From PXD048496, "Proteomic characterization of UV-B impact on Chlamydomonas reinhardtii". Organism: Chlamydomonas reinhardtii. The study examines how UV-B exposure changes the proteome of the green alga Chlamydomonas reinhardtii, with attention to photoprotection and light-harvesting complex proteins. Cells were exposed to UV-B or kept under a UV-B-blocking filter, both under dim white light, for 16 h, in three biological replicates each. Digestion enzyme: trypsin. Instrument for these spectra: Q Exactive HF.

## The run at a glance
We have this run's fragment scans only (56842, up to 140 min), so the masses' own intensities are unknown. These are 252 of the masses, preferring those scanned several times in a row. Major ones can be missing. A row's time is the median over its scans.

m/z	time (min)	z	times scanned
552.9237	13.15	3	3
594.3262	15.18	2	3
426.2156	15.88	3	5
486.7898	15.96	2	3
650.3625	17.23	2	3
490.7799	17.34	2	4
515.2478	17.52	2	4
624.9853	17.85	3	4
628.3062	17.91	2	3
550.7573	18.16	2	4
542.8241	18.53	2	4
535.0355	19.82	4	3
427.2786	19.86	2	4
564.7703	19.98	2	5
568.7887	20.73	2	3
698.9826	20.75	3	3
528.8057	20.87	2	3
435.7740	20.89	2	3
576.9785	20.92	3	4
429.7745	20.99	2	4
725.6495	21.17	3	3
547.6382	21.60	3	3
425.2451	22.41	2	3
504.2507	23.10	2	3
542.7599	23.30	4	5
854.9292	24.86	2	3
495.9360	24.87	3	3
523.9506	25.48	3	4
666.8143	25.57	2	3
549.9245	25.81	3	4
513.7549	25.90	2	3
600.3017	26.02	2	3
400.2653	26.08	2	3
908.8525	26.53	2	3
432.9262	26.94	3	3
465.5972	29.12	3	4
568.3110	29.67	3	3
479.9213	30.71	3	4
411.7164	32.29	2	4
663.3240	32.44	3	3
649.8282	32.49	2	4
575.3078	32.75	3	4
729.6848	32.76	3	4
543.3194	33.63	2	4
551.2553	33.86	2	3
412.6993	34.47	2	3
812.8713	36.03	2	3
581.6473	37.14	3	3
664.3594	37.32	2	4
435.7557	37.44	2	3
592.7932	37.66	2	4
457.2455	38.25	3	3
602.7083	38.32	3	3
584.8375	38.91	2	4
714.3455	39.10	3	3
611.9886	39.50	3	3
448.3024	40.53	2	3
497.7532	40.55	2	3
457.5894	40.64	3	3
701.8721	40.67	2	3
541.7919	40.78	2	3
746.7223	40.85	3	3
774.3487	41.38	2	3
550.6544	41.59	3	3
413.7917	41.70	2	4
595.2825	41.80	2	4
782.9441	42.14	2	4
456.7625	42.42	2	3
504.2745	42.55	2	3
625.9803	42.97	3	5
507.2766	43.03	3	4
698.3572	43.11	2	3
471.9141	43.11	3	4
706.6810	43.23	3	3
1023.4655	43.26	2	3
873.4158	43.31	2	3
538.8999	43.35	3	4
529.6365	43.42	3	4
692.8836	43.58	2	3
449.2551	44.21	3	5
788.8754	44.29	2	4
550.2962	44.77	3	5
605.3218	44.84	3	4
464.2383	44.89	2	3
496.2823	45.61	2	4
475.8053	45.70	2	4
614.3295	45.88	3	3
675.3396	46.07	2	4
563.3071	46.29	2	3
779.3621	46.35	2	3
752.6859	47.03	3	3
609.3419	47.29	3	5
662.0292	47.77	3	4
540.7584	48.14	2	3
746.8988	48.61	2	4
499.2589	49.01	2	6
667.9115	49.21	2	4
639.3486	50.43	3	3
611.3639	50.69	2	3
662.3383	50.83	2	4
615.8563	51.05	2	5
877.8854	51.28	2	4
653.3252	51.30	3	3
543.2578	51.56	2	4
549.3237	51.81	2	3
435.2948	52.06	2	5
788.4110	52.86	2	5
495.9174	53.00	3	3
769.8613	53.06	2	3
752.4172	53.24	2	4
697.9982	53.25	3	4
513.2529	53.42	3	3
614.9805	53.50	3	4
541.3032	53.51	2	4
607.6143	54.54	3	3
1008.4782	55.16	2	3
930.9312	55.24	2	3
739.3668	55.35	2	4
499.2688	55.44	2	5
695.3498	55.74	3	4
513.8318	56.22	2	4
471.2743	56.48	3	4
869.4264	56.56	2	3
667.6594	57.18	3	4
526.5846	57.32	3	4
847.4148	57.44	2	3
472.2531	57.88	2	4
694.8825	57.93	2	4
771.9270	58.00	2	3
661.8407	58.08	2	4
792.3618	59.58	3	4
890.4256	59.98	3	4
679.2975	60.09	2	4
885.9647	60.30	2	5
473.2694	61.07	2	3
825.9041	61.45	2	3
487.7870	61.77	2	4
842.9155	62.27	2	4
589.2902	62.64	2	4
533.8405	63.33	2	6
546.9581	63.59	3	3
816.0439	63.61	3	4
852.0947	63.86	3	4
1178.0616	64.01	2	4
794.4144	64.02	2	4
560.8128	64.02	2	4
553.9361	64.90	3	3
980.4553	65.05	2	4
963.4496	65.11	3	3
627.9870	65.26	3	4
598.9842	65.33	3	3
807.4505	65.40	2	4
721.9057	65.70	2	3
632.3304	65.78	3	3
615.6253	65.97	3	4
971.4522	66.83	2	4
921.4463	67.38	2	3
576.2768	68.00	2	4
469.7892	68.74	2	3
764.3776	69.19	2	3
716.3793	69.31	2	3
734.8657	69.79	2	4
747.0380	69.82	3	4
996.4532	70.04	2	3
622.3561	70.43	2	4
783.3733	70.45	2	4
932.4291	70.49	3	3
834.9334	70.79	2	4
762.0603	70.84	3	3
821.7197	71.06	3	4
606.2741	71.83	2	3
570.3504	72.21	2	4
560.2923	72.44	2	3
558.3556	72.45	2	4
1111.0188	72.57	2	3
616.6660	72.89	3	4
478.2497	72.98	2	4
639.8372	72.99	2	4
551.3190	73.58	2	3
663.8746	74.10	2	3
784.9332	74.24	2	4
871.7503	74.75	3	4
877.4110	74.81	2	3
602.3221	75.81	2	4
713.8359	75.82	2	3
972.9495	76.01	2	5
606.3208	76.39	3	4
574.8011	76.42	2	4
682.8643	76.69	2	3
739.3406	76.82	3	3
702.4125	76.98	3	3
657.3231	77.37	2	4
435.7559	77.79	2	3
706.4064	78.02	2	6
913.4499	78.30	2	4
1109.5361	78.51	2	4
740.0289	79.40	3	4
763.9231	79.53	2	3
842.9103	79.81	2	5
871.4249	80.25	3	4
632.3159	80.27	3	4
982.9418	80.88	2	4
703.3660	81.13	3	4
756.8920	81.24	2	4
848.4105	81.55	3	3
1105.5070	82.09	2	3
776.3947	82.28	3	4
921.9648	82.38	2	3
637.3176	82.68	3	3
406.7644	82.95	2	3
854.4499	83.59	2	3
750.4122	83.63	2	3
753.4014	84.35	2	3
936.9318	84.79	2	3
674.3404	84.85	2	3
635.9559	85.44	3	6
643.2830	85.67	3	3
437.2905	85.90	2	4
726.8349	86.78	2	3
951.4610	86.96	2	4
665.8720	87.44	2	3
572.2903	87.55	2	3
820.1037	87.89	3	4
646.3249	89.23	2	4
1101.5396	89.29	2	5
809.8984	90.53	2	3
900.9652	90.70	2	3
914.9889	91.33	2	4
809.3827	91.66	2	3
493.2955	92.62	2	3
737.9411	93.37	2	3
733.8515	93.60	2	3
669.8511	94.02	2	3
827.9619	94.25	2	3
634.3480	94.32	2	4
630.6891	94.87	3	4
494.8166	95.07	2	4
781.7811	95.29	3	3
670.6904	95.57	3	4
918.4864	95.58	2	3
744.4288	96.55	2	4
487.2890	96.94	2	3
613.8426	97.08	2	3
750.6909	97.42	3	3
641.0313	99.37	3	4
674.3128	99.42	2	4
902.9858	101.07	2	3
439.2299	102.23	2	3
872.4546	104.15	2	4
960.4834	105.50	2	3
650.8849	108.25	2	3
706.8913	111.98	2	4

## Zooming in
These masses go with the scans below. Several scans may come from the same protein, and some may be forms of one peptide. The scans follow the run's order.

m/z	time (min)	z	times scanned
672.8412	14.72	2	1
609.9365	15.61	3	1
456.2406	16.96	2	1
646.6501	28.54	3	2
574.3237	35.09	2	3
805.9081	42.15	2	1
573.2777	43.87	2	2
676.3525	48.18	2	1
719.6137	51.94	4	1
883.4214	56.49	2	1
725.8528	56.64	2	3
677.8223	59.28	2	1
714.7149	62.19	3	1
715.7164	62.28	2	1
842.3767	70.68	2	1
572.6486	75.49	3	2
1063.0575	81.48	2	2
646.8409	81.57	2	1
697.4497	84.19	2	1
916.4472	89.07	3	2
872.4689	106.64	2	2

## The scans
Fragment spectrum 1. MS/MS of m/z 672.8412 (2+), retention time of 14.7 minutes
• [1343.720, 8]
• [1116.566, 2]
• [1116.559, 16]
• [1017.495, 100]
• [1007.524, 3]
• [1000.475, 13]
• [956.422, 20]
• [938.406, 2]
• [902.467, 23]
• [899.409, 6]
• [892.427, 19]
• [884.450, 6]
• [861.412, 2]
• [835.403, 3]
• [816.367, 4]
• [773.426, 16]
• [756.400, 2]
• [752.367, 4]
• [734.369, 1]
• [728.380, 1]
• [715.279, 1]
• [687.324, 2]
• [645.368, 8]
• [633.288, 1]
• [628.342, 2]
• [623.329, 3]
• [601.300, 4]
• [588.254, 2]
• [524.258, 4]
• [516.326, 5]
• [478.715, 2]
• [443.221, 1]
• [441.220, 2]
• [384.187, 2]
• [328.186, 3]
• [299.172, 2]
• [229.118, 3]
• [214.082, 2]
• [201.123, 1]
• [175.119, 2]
Sequences that fit:
1. (+27.99)-SLVDEQENVKR (probable)
From: Ribulose bisphosphate carboxylase/oxygenase activase, chloroplastic (P23489)
Peak assignments: y1 = 175.119; a2 = 201.123; b2 = 229.118; b3 = 328.186; y4 = 516.326; y5-NH3 = 628.342; y5 = 645.368; y6-NH3 = 756.400; y6 = 773.426; y7-H2O = 884.450; y7 = 902.467; y8-NH3 = 1000.475; y8 = 1017.495; y9 = 1116.566

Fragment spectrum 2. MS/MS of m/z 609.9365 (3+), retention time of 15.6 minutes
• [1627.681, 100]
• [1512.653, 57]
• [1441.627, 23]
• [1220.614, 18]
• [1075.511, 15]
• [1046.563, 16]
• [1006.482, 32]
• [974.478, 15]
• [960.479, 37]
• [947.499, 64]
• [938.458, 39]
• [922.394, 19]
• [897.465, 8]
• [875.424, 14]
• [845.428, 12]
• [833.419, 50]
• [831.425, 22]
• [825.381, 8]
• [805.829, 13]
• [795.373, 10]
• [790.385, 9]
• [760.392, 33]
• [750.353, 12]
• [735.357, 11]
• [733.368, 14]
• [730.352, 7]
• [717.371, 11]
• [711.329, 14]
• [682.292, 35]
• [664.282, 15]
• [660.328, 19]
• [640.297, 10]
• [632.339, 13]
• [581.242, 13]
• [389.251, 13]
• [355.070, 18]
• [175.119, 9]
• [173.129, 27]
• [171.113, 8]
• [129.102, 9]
Sequences that fit:
1. SIDAGVDASDDQQDITR with a sodium ion in place of a proton (+21.982 Da); the site is not settled (probable)
From: Ribulose bisphosphate carboxylase/oxygenase activase, chloroplastic (P23489)
Peak assignments: a2 = 173.129; y1 = 175.119; y3 = 389.251; y5 = 632.339; y6 = 760.392; y15-NH3^2 = 805.829; y7 = 875.424; y13 = 1441.627; y14 = 1512.653; y15 = 1627.681

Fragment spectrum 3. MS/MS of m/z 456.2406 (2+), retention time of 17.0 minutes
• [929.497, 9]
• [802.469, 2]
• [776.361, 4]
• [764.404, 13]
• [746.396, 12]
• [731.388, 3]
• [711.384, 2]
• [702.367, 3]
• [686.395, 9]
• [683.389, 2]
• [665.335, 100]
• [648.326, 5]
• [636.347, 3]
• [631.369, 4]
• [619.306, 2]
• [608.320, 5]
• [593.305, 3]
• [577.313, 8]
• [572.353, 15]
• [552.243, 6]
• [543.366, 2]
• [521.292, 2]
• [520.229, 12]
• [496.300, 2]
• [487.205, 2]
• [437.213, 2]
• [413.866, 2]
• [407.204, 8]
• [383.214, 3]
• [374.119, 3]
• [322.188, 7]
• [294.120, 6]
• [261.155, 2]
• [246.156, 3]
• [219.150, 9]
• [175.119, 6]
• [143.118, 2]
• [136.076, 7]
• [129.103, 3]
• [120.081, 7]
Sequences that fit:
1. FVGSQFAR (secure)
From: Uncharacterized protein (CHLRE_16g655150v5, A0A2K3CT48)
Peak assignments: imm F = 120.081; y1 = 175.119; a2 = 219.150; y2 = 246.156; y5 = 608.320; y6 = 665.335; y7-H2O = 746.396; y7 = 764.404

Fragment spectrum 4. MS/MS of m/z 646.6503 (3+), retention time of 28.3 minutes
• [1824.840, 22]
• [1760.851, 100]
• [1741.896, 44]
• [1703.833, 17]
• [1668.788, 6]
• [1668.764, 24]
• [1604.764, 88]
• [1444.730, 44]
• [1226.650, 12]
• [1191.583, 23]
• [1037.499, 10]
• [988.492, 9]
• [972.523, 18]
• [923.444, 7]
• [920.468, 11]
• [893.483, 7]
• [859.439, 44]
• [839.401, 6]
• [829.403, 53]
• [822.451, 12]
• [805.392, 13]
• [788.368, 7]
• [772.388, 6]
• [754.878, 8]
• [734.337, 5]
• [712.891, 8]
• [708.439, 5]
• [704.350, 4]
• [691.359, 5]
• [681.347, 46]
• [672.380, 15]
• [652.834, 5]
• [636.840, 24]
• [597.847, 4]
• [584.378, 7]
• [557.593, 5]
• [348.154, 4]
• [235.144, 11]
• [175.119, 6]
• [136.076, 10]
Sequences that fit:
1. IGVC(+57.02)M(+15.99)GIFQEDNVQRR (secure)
From: Ribulose bisphosphate carboxylase/oxygenase activase, chloroplastic (P23489)
Peak assignments: y1 = 175.119; y10^2 = 652.834; y5 = 672.380; y11^2 = 681.347; y12^2 = 754.878; y9 = 1191.583; y12-CH4SO = 1444.730; y13-CH4SO = 1604.764; y13 = 1668.764; y14-CH4SO = 1703.833; y15-CH4SO = 1760.851; y15 = 1824.840

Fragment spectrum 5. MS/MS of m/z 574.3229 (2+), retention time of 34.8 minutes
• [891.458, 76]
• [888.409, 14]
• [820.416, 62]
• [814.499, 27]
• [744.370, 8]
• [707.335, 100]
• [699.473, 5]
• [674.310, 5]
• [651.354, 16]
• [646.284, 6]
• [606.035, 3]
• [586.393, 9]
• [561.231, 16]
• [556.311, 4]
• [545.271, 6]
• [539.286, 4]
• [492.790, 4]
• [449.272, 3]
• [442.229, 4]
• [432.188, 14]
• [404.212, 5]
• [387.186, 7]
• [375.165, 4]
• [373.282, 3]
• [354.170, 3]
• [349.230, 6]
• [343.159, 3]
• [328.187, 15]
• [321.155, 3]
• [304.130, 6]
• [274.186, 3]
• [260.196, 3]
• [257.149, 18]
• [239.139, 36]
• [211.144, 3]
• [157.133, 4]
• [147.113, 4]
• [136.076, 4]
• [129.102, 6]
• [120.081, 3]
Sequences that fit:
1. VSM(+15.99)DLNVLIK (probable)
From: Ribulose bisphosphate carboxylase/oxygenase activase, chloroplastic (P23489)
Peak assignments: y1-H2O = 129.102; y1 = 147.113; y2 = 260.196; y3 = 373.282; y5 = 586.393; y6 = 699.473; y7 = 814.499

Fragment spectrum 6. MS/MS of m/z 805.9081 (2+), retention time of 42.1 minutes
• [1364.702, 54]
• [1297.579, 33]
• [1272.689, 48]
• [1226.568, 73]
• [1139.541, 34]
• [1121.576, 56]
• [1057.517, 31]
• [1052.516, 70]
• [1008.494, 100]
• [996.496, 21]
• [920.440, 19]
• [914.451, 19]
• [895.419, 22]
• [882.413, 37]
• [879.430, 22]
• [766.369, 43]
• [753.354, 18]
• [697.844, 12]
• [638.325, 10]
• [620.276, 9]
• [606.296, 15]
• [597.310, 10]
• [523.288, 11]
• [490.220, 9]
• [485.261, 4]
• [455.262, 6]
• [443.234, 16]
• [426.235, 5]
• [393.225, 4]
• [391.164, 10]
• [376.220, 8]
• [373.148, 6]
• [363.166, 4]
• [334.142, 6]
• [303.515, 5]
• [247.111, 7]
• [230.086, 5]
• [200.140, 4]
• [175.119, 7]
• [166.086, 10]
Sequences that fit:
1. VM(+15.99)SGVILEGADFTGAK (secure)
From: Uncharacterized protein (CHLRE_16g655150v5, A0A2K3CT48)
Peak assignments: y2-H2O = 200.140; b2 = 247.111; b3 = 334.142; b4-H2O = 373.148; y4 = 376.220; b4 = 391.164; b5-CH4SO = 426.235; y5 = 523.288; y6 = 638.325; y8 = 766.369; y9 = 895.419; y10 = 1008.494; y11 = 1121.576; y14 = 1364.702

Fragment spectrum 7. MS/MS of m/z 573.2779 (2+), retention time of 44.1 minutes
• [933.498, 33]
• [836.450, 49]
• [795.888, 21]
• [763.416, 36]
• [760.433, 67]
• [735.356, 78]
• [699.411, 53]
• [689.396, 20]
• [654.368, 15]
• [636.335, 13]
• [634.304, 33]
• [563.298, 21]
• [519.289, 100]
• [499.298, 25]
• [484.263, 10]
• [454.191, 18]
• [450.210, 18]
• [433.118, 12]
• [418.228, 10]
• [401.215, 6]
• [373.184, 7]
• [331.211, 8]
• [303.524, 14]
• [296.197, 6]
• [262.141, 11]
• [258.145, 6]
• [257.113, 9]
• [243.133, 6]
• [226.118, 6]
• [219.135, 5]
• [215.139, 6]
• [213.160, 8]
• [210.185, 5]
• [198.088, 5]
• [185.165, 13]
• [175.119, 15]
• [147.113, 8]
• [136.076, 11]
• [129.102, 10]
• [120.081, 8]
Sequences that fit:
1. (-17.03)-QWITDTGVDK (secure)
From: Ribulose bisphosphate carboxylase/oxygenase activase, chloroplastic (P23489)
Peak assignments: y1-H2O = 129.102; y1 = 147.113; y2 = 262.141; y4 = 418.228; y6 = 634.304; y7 = 735.356

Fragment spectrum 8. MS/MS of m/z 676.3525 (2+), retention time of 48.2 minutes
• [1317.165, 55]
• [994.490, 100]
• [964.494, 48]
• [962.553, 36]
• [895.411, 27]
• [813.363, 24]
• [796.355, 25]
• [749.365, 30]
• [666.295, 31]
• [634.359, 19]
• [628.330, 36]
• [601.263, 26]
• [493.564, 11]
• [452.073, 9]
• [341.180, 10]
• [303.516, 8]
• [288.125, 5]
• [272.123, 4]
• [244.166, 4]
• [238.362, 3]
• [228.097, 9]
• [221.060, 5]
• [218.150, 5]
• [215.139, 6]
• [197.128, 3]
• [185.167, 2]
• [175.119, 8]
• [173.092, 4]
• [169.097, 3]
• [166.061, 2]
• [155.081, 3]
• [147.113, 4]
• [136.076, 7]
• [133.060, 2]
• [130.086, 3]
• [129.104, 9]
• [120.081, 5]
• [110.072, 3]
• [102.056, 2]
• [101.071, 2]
Sequences that fit: no reliable match

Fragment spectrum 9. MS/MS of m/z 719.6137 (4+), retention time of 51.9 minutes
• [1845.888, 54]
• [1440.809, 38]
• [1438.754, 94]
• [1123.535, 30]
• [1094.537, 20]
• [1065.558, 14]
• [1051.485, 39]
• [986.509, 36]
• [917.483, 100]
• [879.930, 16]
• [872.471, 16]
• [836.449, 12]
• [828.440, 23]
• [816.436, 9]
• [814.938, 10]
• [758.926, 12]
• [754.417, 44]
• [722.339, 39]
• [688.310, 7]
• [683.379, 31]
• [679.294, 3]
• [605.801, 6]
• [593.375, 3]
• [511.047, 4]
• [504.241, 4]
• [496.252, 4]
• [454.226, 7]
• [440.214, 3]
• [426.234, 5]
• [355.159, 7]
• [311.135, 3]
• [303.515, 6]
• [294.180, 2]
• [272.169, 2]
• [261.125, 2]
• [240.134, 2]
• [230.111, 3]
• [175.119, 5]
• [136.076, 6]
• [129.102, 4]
Sequences that fit:
1. RVQLADAYLSGAELAGHGGSSLPEAYSR (probable)
From: Ribulose bisphosphate carboxylase/oxygenase activase, chloroplastic (P23489)
Peak assignments: imm Y = 136.076; y1 = 175.119; y4 = 496.252; b6 = 683.379; y6 = 722.339; b7 = 754.417; y18^2 = 879.930; b8 = 917.483; y11 = 1123.535; y19 = 1845.888

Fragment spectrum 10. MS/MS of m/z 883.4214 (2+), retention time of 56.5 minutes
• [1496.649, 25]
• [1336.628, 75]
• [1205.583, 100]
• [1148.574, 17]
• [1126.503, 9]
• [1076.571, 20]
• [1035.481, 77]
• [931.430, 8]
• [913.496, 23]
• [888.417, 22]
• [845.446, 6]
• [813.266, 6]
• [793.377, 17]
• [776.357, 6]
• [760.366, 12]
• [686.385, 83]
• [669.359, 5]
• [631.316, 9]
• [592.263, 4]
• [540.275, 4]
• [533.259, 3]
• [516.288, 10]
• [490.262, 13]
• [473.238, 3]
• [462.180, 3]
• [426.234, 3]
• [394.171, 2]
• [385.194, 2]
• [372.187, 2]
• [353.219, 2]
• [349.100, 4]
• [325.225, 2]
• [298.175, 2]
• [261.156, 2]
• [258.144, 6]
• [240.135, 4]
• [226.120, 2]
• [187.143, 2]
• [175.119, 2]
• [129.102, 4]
Sequences that fit:
1. IGVC(+57.02)MGIFQEDNVQR (secure)
From: Ribulose bisphosphate carboxylase/oxygenase activase, chloroplastic (P23489)
Peak assignments: y1 = 175.119; C(+57.02)MG internal = 349.100; C(+57.02)MGI internal = 462.180; y4 = 516.288; y5 = 631.316; y6 = 760.366; y7 = 888.417; y8 = 1035.481; y9 = 1148.574; y10 = 1205.583; y11 = 1336.628; y12 = 1496.649
Likely co-fragmented peptide: GVTIGNFYGGIPVTQNK (2+), giving b3 = 258.144; y2 = 261.156; y4 = 490.262; y6 = 686.385; y10 = 1076.571

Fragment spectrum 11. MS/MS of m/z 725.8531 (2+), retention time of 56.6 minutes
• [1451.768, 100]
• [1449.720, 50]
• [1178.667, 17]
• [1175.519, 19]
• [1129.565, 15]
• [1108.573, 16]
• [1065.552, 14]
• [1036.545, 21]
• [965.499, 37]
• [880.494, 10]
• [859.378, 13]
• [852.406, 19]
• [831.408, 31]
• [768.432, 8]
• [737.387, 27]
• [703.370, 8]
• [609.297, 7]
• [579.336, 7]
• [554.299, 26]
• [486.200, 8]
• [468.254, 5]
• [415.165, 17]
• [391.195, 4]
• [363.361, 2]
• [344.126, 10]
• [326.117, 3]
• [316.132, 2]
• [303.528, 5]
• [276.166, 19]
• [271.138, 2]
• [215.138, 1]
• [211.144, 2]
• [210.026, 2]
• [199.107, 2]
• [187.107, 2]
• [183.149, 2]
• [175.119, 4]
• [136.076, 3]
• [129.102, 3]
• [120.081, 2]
Sequences that fit:
1. C(+39.99)TVAALDKFADTR (favoured)
From: Uncharacterized protein (CHLRE_16g655150v5, A0A2K3CT48), if the peptide is right
Peak assignments: imm F = 120.081; y1 = 175.119; y2 = 276.166; a3 = 316.132; b3-H2O = 326.117; b3 = 344.126; y3 = 391.195; b4 = 415.165; b5 = 486.200; y10^2 = 554.299; y5 = 609.297; y6 = 737.387; y7 = 852.406; y8 = 965.499; y9 = 1036.545; b11 = 1175.519

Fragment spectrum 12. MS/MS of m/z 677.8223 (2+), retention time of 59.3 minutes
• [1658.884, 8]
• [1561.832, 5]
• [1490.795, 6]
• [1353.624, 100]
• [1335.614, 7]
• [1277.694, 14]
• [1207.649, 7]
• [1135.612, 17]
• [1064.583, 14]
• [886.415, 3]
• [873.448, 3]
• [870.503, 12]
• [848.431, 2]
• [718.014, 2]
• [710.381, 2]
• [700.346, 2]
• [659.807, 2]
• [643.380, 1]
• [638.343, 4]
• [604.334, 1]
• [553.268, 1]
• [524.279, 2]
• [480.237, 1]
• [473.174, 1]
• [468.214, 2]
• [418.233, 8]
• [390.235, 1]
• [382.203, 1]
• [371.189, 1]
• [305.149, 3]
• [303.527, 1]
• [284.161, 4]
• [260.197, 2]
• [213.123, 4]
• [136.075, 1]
Sequences that fit: unassigned

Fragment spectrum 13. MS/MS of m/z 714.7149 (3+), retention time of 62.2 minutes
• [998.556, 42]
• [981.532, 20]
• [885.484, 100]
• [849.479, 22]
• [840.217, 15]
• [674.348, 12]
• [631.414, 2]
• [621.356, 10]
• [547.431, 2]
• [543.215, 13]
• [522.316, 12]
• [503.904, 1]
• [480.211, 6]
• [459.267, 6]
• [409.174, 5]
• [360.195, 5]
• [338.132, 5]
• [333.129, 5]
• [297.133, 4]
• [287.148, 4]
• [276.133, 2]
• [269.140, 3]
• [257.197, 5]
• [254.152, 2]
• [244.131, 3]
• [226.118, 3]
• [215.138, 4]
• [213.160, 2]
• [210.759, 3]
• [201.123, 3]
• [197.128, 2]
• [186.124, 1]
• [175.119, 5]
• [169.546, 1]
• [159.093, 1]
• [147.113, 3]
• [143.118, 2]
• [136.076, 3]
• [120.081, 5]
Sequences that fit:
1. QWITDTGVDKIGQQLVNAR (probable)
From: Ribulose bisphosphate carboxylase/oxygenase activase, chloroplastic (P23489)
Peak assignments: imm W = 159.093; y1 = 175.119; IT-H2O internal = 197.128; LV internal = 213.160; IT internal = 215.138; DK internal = 244.131; a2 = 287.148; b2-H2O = 297.133; y3 = 360.195; y4 = 459.267; y11^2 = 621.356; y8 = 885.484; y9-NH3 = 981.532; y9 = 998.556

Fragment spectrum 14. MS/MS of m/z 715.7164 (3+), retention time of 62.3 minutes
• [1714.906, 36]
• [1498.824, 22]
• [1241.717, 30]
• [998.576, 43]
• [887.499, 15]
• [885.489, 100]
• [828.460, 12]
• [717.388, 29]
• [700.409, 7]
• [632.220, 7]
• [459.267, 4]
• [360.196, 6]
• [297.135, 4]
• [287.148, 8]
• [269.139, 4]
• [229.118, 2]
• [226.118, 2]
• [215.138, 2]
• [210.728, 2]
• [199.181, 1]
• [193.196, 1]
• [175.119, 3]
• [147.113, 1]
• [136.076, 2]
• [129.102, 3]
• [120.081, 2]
Sequences that fit:
1. QWITDTGVDKIGQQLVNAR at M+3 (secure)
From: Ribulose bisphosphate carboxylase/oxygenase activase, chloroplastic (P23489)
Peak assignments: y1 = 175.119; IT internal = 215.138; a2 = 287.148; b2-H2O = 297.135; y3 = 360.196; y4 = 459.267; y6 = 700.409; y7 = 828.460; y8 = 885.489; y9 = 998.576; y14 = 1498.824; y16 = 1714.906

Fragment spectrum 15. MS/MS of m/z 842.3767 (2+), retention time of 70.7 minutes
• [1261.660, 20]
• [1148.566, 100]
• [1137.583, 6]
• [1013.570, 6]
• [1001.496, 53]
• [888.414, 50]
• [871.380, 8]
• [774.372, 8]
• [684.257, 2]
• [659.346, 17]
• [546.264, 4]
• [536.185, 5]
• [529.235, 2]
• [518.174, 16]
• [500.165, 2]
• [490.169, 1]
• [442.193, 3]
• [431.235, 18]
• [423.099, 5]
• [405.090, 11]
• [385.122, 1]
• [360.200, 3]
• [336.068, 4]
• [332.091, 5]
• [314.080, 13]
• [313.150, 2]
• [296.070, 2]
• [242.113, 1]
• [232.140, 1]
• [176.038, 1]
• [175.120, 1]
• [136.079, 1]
Sequences that fit:
1. (+27.99)-M(+15.99)C(+57.02)SLFINDLDAGAGR (probable)
From: Ribulose bisphosphate carboxylase/oxygenase activase, chloroplastic (P23489)
Peak assignments: y1 = 175.120; b1 = 176.038; y2 = 232.140; b2 = 336.068; y4 = 360.200; b3-H2O = 405.090; b3 = 423.099; y5 = 431.235; b4-H2O = 518.174; y6-NH3 = 529.235; b4 = 536.185; y6 = 546.264; y7 = 659.346; y8 = 774.372; y9-NH3 = 871.380; y9 = 888.414; y10 = 1001.496; y11 = 1148.566; y12 = 1261.660

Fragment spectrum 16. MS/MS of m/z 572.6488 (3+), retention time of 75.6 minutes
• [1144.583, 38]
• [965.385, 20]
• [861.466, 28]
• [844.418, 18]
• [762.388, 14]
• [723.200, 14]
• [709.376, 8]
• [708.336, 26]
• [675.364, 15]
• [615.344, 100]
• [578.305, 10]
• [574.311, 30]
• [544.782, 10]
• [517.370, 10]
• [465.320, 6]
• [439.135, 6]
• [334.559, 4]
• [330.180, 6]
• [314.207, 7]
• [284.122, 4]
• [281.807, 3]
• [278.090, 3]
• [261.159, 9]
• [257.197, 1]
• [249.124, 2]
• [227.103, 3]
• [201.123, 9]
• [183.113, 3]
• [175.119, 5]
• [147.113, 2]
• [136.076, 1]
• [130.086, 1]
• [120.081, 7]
Sequences that fit:
1. TVLFLNLANDPTIER (probable)
From: Vacuolar proton pump subunit B (CHLRE_02g076350v5, A8IA45)
Peak assignments: imm F = 120.081; y1 = 175.119; b2-H2O = 183.113; b2 = 201.123; b3 = 314.207; y5 = 615.344; y7 = 844.418

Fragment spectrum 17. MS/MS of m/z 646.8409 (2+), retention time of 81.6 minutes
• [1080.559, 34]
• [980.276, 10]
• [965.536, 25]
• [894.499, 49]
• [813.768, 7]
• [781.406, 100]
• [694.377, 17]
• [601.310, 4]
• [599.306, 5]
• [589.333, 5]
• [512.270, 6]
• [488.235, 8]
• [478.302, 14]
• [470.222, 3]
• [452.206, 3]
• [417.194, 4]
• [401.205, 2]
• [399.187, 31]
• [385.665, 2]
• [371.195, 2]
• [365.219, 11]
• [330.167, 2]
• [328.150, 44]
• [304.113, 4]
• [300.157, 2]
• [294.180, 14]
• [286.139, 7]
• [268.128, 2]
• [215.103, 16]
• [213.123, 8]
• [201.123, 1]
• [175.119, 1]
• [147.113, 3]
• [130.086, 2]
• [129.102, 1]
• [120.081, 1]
Sequences that fit:
1. (+42.01)-AVDALSSELAFK (secure)
From: Vacuolar proton pump subunit B (CHLRE_02g076350v5, A8IA45)
Peak assignments: imm F = 120.081; y1-H2O = 129.102; y1-NH3 = 130.086; y1 = 147.113; LS internal = 201.123; b2 = 213.123; VD internal = 215.103; VDA internal = 286.139; y2 = 294.180; a3 = 300.157; SSE internal = 304.113; b3 = 328.150; SEL internal = 330.167; y3 = 365.219; a4 = 371.195; b4 = 399.187; SELA internal = 401.205; LSSE internal = 417.194; y4 = 478.302; b5 = 512.270; y5-H2O = 589.333; b6 = 599.306; y6 = 694.377; y7 = 781.406; y8 = 894.499; y9 = 965.536; y10 = 1080.559

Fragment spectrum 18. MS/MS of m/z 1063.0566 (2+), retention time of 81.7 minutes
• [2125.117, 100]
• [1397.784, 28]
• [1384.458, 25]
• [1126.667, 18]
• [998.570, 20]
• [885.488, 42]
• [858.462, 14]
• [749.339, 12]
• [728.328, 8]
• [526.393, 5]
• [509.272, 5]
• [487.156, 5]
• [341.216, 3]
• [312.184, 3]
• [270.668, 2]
Sequences that fit:
1. (-17.03)-QWITDTGVDKIGQQLVNAR (uncertain)
From: Ribulose bisphosphate carboxylase/oxygenase activase, chloroplastic (P23489), if the peptide is right
Peak assignments: QLV internal = 341.216; b6 = 728.328; y8 = 885.488; y9 = 998.570; y10 = 1126.667; y13 = 1397.784

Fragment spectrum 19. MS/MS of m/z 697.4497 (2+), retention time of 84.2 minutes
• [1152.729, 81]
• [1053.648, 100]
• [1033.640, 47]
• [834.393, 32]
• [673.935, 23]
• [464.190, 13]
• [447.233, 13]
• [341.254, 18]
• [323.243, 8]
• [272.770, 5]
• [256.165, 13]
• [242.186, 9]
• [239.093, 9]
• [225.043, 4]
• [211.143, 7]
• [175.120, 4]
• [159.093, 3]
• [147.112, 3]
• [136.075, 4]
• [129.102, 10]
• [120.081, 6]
Sequences that fit:
1. IKVPLILGIWGGK (probable)
From: Ribulose bisphosphate carboxylase/oxygenase activase, chloroplastic (P23489)
Peak assignments: y1-H2O = 129.102; y1 = 147.112; imm W = 159.093; PL internal = 211.143; b2 = 242.186; b3-H2O = 323.243; b3 = 341.254; y4 = 447.233; y10 = 1053.648

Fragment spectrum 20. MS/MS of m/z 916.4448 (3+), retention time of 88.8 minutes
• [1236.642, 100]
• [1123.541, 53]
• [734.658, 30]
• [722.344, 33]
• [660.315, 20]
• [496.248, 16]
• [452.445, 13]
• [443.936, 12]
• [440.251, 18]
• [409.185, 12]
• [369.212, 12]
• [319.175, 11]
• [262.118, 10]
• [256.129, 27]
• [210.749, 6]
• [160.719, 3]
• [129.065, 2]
Sequences that fit:
1. (+27.99)-VQLADAYLSGAELAGHGGSSLPEAYSR (uncertain)
From: Ribulose bisphosphate carboxylase/oxygenase activase, chloroplastic (P23489), if the peptide is right
Peak assignments: GA internal = 129.065; b2 = 256.129; b3 = 369.212; b4 = 440.251; y4 = 496.248; y6 = 722.344; y11 = 1123.541

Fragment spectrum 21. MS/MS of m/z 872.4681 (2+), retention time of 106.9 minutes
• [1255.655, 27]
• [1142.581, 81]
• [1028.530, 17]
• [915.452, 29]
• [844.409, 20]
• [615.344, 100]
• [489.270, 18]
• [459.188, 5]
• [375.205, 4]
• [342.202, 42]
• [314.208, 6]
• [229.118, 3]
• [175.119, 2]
Against scan 16, this peptide measures about 28.00 Da heavier. The peaks in common include scan 16's y1, y5 and y7. Moved by the same mass: that scan's b2 to 229.118, b3 to 342.202.
Sequences that fit:
1. (+27.99)-TVLFLNLANDPTIER (probable)
From: Vacuolar proton pump subunit B (CHLRE_02g076350v5, A8IA45)
Peak assignments: y1 = 175.119; b2 = 229.118; a3 = 314.208; b3 = 342.202; FLN internal = 375.205; b4 = 489.270; y5 = 615.344; y7 = 844.409; y8 = 915.452; y9 = 1028.530; y10 = 1142.581; y11 = 1255.655

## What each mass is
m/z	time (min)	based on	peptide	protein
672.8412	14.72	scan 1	(+27.99)-SLVDEQENVKR	Ribulose bisphosphate carboxylase/oxygenase activase, chloroplastic (P23489)
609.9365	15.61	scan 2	SIDAGVDASDDQQDITR plus a sodium ion in place of a proton (+21.982 Da), site not determined	Ribulose bisphosphate carboxylase/oxygenase activase, chloroplastic (P23489)
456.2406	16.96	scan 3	FVGSQFAR	Uncharacterized protein (A0A2K3CT48)
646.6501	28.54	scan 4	IGVC(+57.02)M(+15.99)GIFQEDNVQRR	Ribulose bisphosphate carboxylase/oxygenase activase, chloroplastic (P23489)
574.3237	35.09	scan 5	VSM(+15.99)DLNVLIK	Ribulose bisphosphate carboxylase/oxygenase activase, chloroplastic (P23489)
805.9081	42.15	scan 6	VM(+15.99)SGVILEGADFTGAK	Uncharacterized protein (A0A2K3CT48)
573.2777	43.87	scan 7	(-17.03)-QWITDTGVDK	Ribulose bisphosphate carboxylase/oxygenase activase, chloroplastic (P23489)
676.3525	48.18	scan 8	unassigned	-
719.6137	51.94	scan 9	RVQLADAYLSGAELAGHGGSSLPEAYSR	Ribulose bisphosphate carboxylase/oxygenase activase, chloroplastic (P23489)
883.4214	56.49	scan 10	IGVC(+57.02)MGIFQEDNVQR	Ribulose bisphosphate carboxylase/oxygenase activase, chloroplastic (P23489)
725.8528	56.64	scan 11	C(+39.99)TVAALDKFADTR (uncertain)	Uncharacterized protein (A0A2K3CT48), if the peptide is right
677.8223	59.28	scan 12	unassigned	-
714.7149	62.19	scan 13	QWITDTGVDKIGQQLVNAR	Ribulose bisphosphate carboxylase/oxygenase activase, chloroplastic (P23489)
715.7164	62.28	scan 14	QWITDTGVDKIGQQLVNAR at M+3	Ribulose bisphosphate carboxylase/oxygenase activase, chloroplastic (P23489)
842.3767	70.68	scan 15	(+27.99)-M(+15.99)C(+57.02)SLFINDLDAGAGR	Ribulose bisphosphate carboxylase/oxygenase activase, chloroplastic (P23489)
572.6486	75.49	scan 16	TVLFLNLANDPTIER	Vacuolar proton pump subunit B (A8IA45)
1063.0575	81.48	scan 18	(-17.03)-QWITDTGVDKIGQQLVNAR (uncertain)	Ribulose bisphosphate carboxylase/oxygenase activase, chloroplastic (P23489), if the peptide is right
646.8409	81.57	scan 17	(+42.01)-AVDALSSELAFK	Vacuolar proton pump subunit B (A8IA45)
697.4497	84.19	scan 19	IKVPLILGIWGGK	Ribulose bisphosphate carboxylase/oxygenase activase, chloroplastic (P23489)
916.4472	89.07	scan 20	(+27.99)-VQLADAYLSGAELAGHGGSSLPEAYSR (only a guess)	Ribulose bisphosphate carboxylase/oxygenase activase, chloroplastic (P23489), if the peptide is right
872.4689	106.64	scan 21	(+27.99)-TVLFLNLANDPTIER	Vacuolar proton pump subunit B (A8IA45)

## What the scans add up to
- Scans 1, 2, 4, 5, 7, 9, 10, 13, 14, 15 and 19: 10 peptides of Ribulose bisphosphate carboxylase/oxygenase activase, chloroplastic (P23489). These scans cover residues 45-61, 128-140, 195-209, 286-301, 332-350, 358-367 and 371-408 of its 408 residues. Scans 18 and 20 may belong here too.
- Scans 3 and 6: 2 peptides of Uncharacterized protein (CHLRE_16g655150v5, A0A2K3CT48). These scans cover residues 76-99 of its 192 residues. Scan 11 may belong here too.
- Scans 16, 17 and 21: 2 peptides of Vacuolar proton pump subunit B (CHLRE_02g076350v5, A8IA45). These scans cover residues 2-13 and 251-265 of its 504 residues.